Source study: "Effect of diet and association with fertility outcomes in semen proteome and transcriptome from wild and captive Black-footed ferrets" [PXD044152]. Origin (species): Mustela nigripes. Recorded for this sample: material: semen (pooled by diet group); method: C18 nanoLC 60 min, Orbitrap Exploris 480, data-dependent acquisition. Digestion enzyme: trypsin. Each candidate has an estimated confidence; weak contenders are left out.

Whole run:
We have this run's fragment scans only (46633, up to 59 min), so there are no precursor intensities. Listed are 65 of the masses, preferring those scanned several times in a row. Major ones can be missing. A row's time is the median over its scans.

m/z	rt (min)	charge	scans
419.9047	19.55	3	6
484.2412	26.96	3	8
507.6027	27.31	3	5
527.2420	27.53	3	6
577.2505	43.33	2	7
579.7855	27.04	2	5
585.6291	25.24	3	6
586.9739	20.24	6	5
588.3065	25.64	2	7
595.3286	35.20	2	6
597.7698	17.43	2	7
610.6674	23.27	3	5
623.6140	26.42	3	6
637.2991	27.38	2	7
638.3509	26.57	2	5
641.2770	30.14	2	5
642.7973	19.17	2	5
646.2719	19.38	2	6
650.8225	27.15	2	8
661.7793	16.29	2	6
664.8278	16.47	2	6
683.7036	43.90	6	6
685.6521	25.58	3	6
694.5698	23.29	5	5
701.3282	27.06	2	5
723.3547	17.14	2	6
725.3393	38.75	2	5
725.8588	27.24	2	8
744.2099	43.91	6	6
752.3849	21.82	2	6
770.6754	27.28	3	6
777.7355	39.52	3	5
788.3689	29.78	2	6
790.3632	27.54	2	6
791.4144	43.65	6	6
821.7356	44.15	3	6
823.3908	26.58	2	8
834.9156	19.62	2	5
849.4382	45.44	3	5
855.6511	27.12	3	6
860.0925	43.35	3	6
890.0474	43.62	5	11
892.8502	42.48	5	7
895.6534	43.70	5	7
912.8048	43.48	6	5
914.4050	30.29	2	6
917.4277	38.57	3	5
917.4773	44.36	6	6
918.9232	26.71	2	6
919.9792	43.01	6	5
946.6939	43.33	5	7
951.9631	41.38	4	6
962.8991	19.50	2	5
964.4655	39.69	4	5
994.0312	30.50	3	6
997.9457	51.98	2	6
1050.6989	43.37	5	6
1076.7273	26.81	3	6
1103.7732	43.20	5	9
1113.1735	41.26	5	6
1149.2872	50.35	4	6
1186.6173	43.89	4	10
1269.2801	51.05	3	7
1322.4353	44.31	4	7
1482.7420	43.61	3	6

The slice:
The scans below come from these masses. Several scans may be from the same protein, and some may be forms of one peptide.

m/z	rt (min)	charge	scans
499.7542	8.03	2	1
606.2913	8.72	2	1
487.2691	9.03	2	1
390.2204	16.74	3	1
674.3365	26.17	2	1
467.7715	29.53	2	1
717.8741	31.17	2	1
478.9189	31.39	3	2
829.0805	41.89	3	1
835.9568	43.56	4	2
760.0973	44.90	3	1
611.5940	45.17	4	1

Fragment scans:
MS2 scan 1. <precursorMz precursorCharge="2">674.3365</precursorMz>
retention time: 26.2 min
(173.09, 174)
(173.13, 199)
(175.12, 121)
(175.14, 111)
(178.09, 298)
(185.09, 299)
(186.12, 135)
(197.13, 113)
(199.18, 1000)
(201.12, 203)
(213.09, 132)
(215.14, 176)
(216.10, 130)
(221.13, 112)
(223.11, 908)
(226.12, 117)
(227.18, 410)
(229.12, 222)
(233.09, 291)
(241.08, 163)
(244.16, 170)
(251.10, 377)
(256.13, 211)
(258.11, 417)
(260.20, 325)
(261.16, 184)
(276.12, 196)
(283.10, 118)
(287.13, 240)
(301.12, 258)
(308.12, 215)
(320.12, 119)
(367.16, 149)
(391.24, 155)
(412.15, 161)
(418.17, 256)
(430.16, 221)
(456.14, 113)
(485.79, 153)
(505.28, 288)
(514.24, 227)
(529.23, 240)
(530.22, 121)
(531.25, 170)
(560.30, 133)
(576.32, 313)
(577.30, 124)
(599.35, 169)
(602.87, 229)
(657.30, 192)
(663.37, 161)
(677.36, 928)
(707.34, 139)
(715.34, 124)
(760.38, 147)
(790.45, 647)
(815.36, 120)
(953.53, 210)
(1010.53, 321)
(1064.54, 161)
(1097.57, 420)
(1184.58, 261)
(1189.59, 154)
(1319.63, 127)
Interpretation: YSSGYITANMIK (0.99)
Source protein: NADH-cytochrome b5 reductase (CYB5R2, M3YG57, Mustela putorius)
What each peak is:
260.20: y2
391.24: y3
505.28: y4
576.32: y5
677.36: y6
790.45: y7
1010.53: y9
1097.57: y10
1184.58: y11
251.10: b2
233.09: b2-H2O
320.12: b3-H2O
223.11: a2
287.13: internal-TAN
308.12: internal-SGY
418.17: internal-TANM

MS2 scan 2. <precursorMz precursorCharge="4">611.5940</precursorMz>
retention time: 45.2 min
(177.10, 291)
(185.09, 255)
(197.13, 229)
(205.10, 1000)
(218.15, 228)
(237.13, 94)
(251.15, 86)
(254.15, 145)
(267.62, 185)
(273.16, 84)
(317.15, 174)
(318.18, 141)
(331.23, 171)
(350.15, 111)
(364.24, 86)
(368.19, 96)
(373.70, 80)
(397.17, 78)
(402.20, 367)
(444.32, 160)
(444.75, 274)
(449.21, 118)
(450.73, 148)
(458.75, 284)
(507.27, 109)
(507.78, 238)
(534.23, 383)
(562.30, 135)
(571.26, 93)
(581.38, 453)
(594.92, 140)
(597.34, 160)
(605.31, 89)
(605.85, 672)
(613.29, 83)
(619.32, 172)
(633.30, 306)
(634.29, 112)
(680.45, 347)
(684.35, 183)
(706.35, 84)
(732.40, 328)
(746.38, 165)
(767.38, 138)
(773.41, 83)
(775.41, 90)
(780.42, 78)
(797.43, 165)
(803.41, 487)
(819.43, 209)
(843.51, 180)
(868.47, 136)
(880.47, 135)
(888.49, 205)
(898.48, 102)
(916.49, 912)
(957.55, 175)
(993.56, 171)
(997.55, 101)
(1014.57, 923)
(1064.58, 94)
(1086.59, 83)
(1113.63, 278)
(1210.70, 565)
Interpretation: FGLPSPDHVLGLPVGNYVHLLAK (0.99)
Source protein: NADH-cytochrome b5 reductase (CYB5R2, M3YG57, Mustela putorius)
What each peak is:
218.15: y2
331.23: y3
444.32: y4
581.38: y5
680.45: y6
843.51: y7
957.55: y8
1014.57: y9
507.78: y9²⁺
1113.63: y10
1210.70: y11
605.85: y11²⁺
205.10: b2
318.18: b3
997.55: y9-NH3
597.34: y11-NH3²⁺
177.10: a2
185.09: internal-PS
197.13: internal-PV
237.13: internal-HV
251.15: internal-HL
254.15: internal-PVG
350.15: internal-PDH
364.24: internal-HLL
368.19: internal-PVGN
397.17: internal-PSPD
449.21: internal-PDHV
534.23: internal-PSPDH
562.30: internal-PDHVL
619.32: internal-PDHVLG
633.30: internal-PSPDHV

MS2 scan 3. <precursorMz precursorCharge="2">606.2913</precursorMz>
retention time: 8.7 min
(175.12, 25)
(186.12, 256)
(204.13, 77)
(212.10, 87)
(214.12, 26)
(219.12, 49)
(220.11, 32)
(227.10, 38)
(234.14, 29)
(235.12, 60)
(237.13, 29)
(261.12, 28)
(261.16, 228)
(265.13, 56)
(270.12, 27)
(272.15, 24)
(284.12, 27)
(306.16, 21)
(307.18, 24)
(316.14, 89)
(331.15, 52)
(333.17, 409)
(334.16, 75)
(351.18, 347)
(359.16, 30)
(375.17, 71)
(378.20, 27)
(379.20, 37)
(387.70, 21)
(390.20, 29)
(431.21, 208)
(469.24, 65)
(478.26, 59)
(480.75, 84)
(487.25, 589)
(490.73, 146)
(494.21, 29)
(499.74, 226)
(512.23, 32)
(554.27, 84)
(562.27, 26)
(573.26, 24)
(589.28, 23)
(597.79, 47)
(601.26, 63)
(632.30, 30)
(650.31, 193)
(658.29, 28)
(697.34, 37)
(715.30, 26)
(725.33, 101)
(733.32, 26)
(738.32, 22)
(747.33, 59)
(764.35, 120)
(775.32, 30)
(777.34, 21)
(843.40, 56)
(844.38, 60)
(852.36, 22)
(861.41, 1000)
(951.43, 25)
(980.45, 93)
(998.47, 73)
Interpretation: NVHPNYPEGGK (0.99)
Source protein: NADH-cytochrome b5 reductase (CYB5R2, M3YG57, Mustela putorius)
What each peak is:
204.13: y2
261.16: y3
390.20: y4
487.25: y5
650.31: y6
764.35: y7
861.41: y8
431.21: y8²⁺
998.47: y9
499.74: y9²⁺
214.12: b2
351.18: b3
562.27: b5
725.33: b6
951.43: b8
469.24: y5-H2O
632.30: y6-H2O
747.33: y7-NH3
843.40: y8-H2O
844.38: y8-NH3
980.45: y9-H2O
490.73: y9-H2O²⁺
333.17: b3-H2O
186.12: a2
697.34: a6
212.10: internal-PN
227.10: internal-PE
235.12: internal-HP
237.13: internal-VH
261.12: internal-YP
284.12: internal-PEG
375.17: internal-PNY
512.23: internal-HPNY
601.26: internal-PNYPE

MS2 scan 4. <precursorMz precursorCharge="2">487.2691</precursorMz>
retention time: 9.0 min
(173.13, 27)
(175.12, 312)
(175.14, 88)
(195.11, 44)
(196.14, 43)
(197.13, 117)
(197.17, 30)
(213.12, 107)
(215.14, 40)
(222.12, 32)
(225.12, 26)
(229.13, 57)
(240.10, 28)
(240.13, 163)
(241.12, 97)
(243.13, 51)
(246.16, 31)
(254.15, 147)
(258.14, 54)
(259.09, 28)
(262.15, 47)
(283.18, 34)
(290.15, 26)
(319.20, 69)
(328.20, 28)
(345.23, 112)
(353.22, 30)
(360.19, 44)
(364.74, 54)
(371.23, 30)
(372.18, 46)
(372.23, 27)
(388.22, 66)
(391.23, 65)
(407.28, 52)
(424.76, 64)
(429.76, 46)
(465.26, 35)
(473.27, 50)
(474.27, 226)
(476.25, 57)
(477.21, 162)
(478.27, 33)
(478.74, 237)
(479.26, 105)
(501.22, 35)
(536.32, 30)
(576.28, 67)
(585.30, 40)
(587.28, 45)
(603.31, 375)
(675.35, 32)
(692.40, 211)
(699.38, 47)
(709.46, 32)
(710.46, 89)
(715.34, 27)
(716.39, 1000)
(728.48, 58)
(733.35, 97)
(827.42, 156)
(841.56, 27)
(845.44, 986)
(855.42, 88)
Interpretation: KELEEVAR (0.99)
Source protein: NADH-cytochrome b5 reductase (CYB5R2, M3YG57, Mustela putorius)
What each peak is:
175.12: y1
246.16: y2
345.23: y3
474.27: y4
603.31: y5
716.39: y6
845.44: y7
258.14: b2
371.23: b3
229.13: y2-NH3
328.20: y3-NH3
585.30: y5-H2O
827.42: y7-H2O
240.13: b2-H2O
241.12: b2-NH3
353.22: b3-H2O
215.14: internal-EL-CO
225.12: internal-EL-H2O
243.13: internal-EL
259.09: internal-EE
372.18: internal-ELE
501.22: internal-ELEE

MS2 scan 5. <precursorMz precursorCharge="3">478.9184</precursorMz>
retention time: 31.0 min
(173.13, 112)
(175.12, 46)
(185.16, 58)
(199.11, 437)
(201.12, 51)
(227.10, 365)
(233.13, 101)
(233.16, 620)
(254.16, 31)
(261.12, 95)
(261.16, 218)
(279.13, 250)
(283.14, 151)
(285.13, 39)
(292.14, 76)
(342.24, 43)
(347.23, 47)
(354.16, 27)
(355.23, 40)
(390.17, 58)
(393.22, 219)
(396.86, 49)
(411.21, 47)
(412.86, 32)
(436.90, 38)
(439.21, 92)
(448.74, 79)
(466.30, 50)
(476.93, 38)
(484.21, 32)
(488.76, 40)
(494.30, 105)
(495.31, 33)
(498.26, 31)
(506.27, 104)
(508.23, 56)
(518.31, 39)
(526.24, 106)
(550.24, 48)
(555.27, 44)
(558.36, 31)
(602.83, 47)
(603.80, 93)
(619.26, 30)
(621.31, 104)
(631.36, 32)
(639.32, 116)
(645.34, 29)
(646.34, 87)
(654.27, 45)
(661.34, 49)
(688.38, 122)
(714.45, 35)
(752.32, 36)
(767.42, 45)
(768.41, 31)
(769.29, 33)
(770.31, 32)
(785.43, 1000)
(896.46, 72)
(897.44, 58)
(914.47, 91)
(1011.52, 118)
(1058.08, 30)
Interpretation: LFYPEPGHFSIK (0.99)
Source protein: NADH-cytochrome b5 reductase (CYB5R2, M3YG57, Mustela putorius)
What each peak is:
347.23: y3
494.30: y4
688.38: y6
785.43: y7
393.22: y7²⁺
914.47: y8
1011.52: y9
506.27: y9²⁺
261.16: b2
767.42: y7-H2O
896.46: y8-H2O
897.44: y8-NH3
448.74: y8-H2O²⁺
233.16: a2
173.13: internal-SI-CO
199.11: internal-PE-CO
201.12: internal-SI
227.10: internal-PE
233.13: internal-YP-CO
261.12: internal-YP
285.13: internal-HF
292.14: internal-PGH
390.17: internal-YPE
439.21: internal-PGHF
526.24: internal-PGHFS
639.32: internal-PGHFSI

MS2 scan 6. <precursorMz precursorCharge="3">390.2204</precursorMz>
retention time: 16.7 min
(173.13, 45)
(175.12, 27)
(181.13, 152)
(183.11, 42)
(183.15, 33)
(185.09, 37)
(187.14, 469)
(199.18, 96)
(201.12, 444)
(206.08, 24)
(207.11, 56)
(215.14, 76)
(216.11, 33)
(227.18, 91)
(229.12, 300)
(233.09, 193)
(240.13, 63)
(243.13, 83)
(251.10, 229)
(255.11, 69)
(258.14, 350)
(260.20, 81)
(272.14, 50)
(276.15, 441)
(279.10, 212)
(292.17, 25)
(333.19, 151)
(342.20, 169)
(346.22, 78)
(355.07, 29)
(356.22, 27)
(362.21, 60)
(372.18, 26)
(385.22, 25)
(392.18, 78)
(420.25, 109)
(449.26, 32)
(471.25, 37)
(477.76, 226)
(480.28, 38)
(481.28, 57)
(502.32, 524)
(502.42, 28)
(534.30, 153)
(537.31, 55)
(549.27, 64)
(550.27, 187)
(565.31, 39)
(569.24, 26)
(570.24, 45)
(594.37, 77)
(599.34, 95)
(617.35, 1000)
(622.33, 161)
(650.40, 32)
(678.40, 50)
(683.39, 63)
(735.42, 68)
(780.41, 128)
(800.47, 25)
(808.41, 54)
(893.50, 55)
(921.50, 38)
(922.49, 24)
Interpretation: TLDRPPVGWK (0.99)
Source protein: NADH-cytochrome b5 reductase (CYB5R2, M3YG57, Mustela putorius)
What each peak is:
333.19: y2
683.39: y6
342.20: y6²⁺
420.25: y7²⁺
477.76: y8²⁺
534.30: y9²⁺
215.14: b2
292.17: b5²⁺
565.31: b5-H2O
187.14: a2

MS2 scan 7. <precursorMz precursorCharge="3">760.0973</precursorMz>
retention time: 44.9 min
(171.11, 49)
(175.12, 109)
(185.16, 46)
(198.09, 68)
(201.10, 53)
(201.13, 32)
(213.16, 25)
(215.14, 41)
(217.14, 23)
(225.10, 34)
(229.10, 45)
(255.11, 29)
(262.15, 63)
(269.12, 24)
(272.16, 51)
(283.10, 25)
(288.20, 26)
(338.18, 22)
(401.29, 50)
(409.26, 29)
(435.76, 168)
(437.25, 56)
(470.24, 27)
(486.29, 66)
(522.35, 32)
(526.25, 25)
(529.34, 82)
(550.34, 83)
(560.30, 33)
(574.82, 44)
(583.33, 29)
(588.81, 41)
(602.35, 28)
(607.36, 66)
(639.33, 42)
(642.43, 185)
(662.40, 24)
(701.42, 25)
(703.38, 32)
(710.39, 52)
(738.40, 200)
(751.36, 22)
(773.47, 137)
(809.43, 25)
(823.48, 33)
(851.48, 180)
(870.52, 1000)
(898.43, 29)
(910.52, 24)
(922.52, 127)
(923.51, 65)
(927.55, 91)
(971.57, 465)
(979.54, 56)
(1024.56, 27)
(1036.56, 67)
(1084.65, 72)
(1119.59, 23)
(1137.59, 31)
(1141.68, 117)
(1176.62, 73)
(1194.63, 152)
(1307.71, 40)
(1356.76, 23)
Interpretation: LVSHLGMIAGGTGITPMLQLIR (0.99)
Source protein: NADH-cytochrome b5 reductase (CYB5R2, M3YG57, Mustela putorius)
What each peak is:
175.12: y1
288.20: y2
401.29: y3
529.34: y4
642.43: y5
773.47: y6
870.52: y7
435.76: y7²⁺
971.57: y8
486.29: y8²⁺
1084.65: y9
1141.68: y10
1356.76: y13
213.16: b2
437.25: b4
550.34: b5
607.36: b6
738.40: b7
851.48: b8
922.52: b9
979.54: b10
1036.56: b11
1194.63: b13
1307.71: b14
1024.56: y20-H2O²⁺
1119.59: b12-H2O
560.30: b12-H2O²⁺
1176.62: b13-H2O
588.81: b13-H2O²⁺
185.16: a2
409.26: a4
823.48: a8
171.11: internal-LG
215.14: internal-IT
225.10: internal-SH
272.16: internal-TGI
338.18: internal-SHL
470.24: internal-PMLQ

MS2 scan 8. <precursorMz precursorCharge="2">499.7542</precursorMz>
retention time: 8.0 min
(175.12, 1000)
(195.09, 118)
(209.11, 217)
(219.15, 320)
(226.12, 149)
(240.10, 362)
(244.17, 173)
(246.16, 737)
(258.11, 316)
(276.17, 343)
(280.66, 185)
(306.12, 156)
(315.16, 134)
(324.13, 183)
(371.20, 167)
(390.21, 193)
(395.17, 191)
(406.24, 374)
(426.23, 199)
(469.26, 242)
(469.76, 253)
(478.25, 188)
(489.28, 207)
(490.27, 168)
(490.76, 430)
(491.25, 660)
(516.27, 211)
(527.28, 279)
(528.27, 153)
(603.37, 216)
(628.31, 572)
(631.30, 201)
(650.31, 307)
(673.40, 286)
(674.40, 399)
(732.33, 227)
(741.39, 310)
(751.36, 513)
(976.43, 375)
Interpretation: EQITHNTR (0.99)
Source protein: NADH-cytochrome b5 reductase (CYB5R2, M3YG57, Mustela putorius)
What each peak is:
175.12: y1
276.17: y2
390.21: y3
527.28: y4
628.31: y5
741.39: y6
258.11: b2
371.20: b3
426.23: y7-H2O²⁺
240.10: b2-H2O
490.76: precursor-H2O²⁺

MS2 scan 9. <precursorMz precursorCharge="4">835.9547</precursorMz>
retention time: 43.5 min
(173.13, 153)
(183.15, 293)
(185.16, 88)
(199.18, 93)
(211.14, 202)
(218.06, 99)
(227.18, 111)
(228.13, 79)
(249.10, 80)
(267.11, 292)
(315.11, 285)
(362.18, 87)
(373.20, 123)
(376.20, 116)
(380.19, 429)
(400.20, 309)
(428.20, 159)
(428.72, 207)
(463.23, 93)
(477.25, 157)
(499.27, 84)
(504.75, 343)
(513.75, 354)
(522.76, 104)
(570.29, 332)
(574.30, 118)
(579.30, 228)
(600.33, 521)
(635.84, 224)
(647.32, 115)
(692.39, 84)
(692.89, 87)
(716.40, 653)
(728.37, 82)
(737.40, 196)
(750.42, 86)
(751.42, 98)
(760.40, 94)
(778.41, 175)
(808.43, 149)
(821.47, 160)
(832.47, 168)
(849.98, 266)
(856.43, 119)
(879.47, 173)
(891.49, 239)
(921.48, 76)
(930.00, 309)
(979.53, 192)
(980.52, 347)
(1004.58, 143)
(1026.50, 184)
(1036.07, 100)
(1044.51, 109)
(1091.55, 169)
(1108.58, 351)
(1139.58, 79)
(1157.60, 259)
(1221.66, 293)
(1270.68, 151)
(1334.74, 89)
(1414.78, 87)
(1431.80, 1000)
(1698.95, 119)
Interpretation: EHLPPPGQSTLILVC(cam)GPLPLIQTAAHPNLEK (0.99)
Source protein: NADH-cytochrome b5 reductase (CYB5R2, M3YG57, Mustela putorius)
What each peak is:
600.33: y5
737.40: y6
808.43: y7
879.47: y8
980.52: y9
1108.58: y10
1221.66: y11
1334.74: y12
1431.80: y13
716.40: y13²⁺
821.47: y15²⁺
1698.95: y16
849.98: y16²⁺
930.00: y17²⁺
979.53: y18²⁺
1036.07: y19²⁺
267.11: b2
380.19: b3
477.25: b4
574.30: b5
728.37: b7
856.43: b8
428.72: b8²⁺
1044.51: b10
522.76: b10²⁺
1157.60: b11
579.30: b11²⁺
1270.68: b12
635.84: b12²⁺
692.39: b13²⁺
1091.55: y10-NH3
1414.78: y13-NH3
921.48: y17-NH3²⁺
249.10: b2-H2O
362.18: b3-H2O
463.23: b9-H2O²⁺
1026.50: b10-H2O
513.75: b10-H2O²⁺
1139.58: b11-H2O
570.29: b11-H2O²⁺
183.15: internal-LP-CO
199.18: internal-LI-CO
211.14: internal-LP
218.06: internal-C(cam)G
227.18: internal-LI
228.13: internal-NL
315.11: internal-C(cam)GP
428.20: internal-C(cam)GPL
692.89: b13²⁺ isotope

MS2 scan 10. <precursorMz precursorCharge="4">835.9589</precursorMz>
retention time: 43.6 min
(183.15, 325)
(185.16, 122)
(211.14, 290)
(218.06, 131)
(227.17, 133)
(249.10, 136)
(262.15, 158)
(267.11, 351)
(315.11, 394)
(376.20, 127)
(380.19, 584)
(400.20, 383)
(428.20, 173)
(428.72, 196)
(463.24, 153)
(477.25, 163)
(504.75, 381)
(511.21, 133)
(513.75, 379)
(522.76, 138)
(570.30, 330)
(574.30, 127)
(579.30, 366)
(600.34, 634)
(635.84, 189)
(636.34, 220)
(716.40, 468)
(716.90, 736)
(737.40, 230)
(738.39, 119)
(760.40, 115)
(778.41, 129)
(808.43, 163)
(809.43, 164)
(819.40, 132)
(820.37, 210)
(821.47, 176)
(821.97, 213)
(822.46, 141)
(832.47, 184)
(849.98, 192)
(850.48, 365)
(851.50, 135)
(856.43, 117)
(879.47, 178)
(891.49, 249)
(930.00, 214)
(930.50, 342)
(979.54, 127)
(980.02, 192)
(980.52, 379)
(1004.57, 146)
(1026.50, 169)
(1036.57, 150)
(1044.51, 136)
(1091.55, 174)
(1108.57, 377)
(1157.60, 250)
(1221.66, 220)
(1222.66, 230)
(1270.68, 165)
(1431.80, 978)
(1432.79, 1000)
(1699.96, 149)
Same precursor as scan 9 and at about the same time. Shared peaks include that scan's y10, y11, y13, y13²⁺, y15²⁺, y16²⁺, y17²⁺ and y18²⁺.
Interpretation: EHLPPPGQSTLILVC(cam)GPLPLIQTAAHPNLEK (0.99)
Source protein: NADH-cytochrome b5 reductase (CYB5R2, M3YG57, Mustela putorius)
What each peak is:
600.34: y5
737.40: y6
808.43: y7
879.47: y8
980.52: y9
1108.57: y10
1221.66: y11
1431.80: y13
716.40: y13²⁺
821.47: y15²⁺
849.98: y16²⁺
930.00: y17²⁺
979.54: y18²⁺
1432.79: y27²⁺
267.11: b2
380.19: b3
477.25: b4
574.30: b5
856.43: b8
428.72: b8²⁺
1044.51: b10
522.76: b10²⁺
1157.60: b11
579.30: b11²⁺
1270.68: b12
635.84: b12²⁺
1091.55: y10-NH3
249.10: b2-H2O
463.24: b9-H2O²⁺
1026.50: b10-H2O
513.75: b10-H2O²⁺
570.30: b11-H2O²⁺
1222.66: b23-H2O²⁺
183.15: internal-LP-CO
211.14: internal-LP
218.06: internal-C(cam)G
227.17: internal-LI
315.11: internal-C(cam)GP
428.20: internal-C(cam)GPL
636.34: b12²⁺ isotope
716.90: y13²⁺ isotope
809.43: y7 isotope
821.97: y15²⁺ isotope
850.48: y16²⁺ isotope
930.50: y17²⁺ isotope

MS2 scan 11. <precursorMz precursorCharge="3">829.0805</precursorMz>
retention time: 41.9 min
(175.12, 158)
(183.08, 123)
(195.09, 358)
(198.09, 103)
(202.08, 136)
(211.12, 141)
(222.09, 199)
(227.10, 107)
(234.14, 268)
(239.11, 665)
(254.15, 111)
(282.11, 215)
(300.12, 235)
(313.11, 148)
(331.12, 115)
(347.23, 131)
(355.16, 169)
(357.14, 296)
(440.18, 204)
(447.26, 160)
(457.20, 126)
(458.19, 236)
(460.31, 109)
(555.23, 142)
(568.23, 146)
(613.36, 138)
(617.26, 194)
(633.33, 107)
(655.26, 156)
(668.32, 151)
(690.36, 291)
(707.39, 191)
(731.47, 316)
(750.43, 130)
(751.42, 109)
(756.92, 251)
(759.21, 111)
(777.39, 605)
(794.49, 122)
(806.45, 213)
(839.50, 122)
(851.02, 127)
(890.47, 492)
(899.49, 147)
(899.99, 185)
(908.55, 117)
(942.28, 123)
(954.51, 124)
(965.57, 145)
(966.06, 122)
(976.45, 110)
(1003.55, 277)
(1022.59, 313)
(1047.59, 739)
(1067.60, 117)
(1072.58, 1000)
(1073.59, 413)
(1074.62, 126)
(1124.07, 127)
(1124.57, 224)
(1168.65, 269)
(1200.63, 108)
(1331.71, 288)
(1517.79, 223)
Interpretation: THPEQFDLWYTLDRPPVGWK (0.90)
Source protein: NADH-cytochrome b5 reductase (CYB5R2, M3YG57, Mustela putorius)
What each peak is:
839.50: y7
954.51: y8
1067.60: y9
1168.65: y10
1331.71: y11
1517.79: y12
1124.07: y18²⁺
239.11: b2
211.12: a2
1124.57: y18²⁺ isotope

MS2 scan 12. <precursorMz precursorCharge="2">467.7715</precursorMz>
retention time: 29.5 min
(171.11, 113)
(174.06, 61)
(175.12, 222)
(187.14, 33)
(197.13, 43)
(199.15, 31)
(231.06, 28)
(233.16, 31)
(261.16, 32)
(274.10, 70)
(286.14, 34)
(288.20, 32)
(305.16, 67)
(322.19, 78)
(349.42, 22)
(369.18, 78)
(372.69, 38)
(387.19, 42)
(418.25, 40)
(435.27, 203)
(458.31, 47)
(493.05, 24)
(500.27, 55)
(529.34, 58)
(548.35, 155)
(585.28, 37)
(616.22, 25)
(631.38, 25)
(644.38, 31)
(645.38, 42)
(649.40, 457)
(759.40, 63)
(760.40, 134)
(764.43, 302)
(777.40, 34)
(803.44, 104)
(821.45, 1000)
Interpretation: IGDTILFR (0.99)
Source protein: NADH-cytochrome b5 reductase (CYB5R2, M3YG57, Mustela putorius)
What each peak is:
175.12: y1
322.19: y2
435.27: y3
548.35: y4
649.40: y5
764.43: y6
821.45: y7
171.11: b2
286.14: b3
387.19: b4
500.27: b5
305.16: y2-NH3
418.25: y3-NH3
631.38: y5-H2O
803.44: y7-H2O
369.18: b4-H2O
233.16: internal-LF-CO
261.16: internal-LF
274.10: internal-GDT

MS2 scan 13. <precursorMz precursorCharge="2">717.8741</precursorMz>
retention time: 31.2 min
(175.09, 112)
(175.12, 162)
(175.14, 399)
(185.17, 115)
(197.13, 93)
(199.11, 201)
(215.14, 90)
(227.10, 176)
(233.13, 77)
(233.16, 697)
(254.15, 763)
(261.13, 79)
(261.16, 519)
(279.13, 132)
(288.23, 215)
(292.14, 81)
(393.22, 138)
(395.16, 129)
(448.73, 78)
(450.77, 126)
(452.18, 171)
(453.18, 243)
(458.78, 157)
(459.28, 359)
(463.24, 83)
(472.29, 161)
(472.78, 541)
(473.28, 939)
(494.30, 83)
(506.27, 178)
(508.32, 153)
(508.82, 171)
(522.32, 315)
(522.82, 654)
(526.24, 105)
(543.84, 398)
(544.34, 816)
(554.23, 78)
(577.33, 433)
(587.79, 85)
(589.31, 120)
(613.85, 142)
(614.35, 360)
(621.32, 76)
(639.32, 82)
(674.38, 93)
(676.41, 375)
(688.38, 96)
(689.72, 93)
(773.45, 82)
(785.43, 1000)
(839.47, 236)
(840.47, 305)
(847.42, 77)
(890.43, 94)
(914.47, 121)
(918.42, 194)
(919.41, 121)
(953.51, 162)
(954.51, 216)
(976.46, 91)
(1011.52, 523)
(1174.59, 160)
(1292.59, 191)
Same neutral mass as scan 5, at another charge and at about the same time. The peaks in common include that scan's b2, y4, y6, y7, y7²⁺, y8, y9 and y9²⁺.
Interpretation: LFYPEPGHFSIK (0.99)
Source protein: NADH-cytochrome b5 reductase (CYB5R2, M3YG57, Mustela putorius)
What each peak is:
494.30: y4
688.38: y6
785.43: y7
393.22: y7²⁺
914.47: y8
1011.52: y9
506.27: y9²⁺
1174.59: y10
587.79: y10²⁺
261.16: b2
448.73: y8-H2O²⁺
233.16: a2
292.14: internal-PGH
639.32: internal-PGHFSI

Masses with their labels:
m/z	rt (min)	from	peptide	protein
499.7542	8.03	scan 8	EQITHNTR	CYB5R2
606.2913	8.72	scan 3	NVHPNYPEGGK	CYB5R2
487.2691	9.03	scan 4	KELEEVAR	CYB5R2
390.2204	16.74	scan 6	TLDRPPVGWK	CYB5R2
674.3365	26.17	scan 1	YSSGYITANMIK	CYB5R2
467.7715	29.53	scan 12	IGDTILFR	CYB5R2
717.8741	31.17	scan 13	LFYPEPGHFSIK	CYB5R2
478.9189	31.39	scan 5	LFYPEPGHFSIK	CYB5R2
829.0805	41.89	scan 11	THPEQFDLWYTLDRPPVGWK	CYB5R2
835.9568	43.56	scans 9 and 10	EHLPPPGQSTLILVC(cam)GPLPLIQTAAHPNLEK	CYB5R2
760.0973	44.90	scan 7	LVSHLGMIAGGTGITPMLQLIR	CYB5R2
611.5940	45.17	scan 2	FGLPSPDHVLGLPVGNYVHLLAK	CYB5R2

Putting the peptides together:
- Scans 1, 2, 3, 4, 5, 6, 7, 8, 9, 10, 11, 12 and 13: 11 peptides of NADH-cytochrome b5 reductase (CYB5R2, M3YG57, Mustela putorius). These scans cover residues 54-61, 65-87, 119-129, 139-146, 152-163, 174-195 and 223-293 of its 304 residues.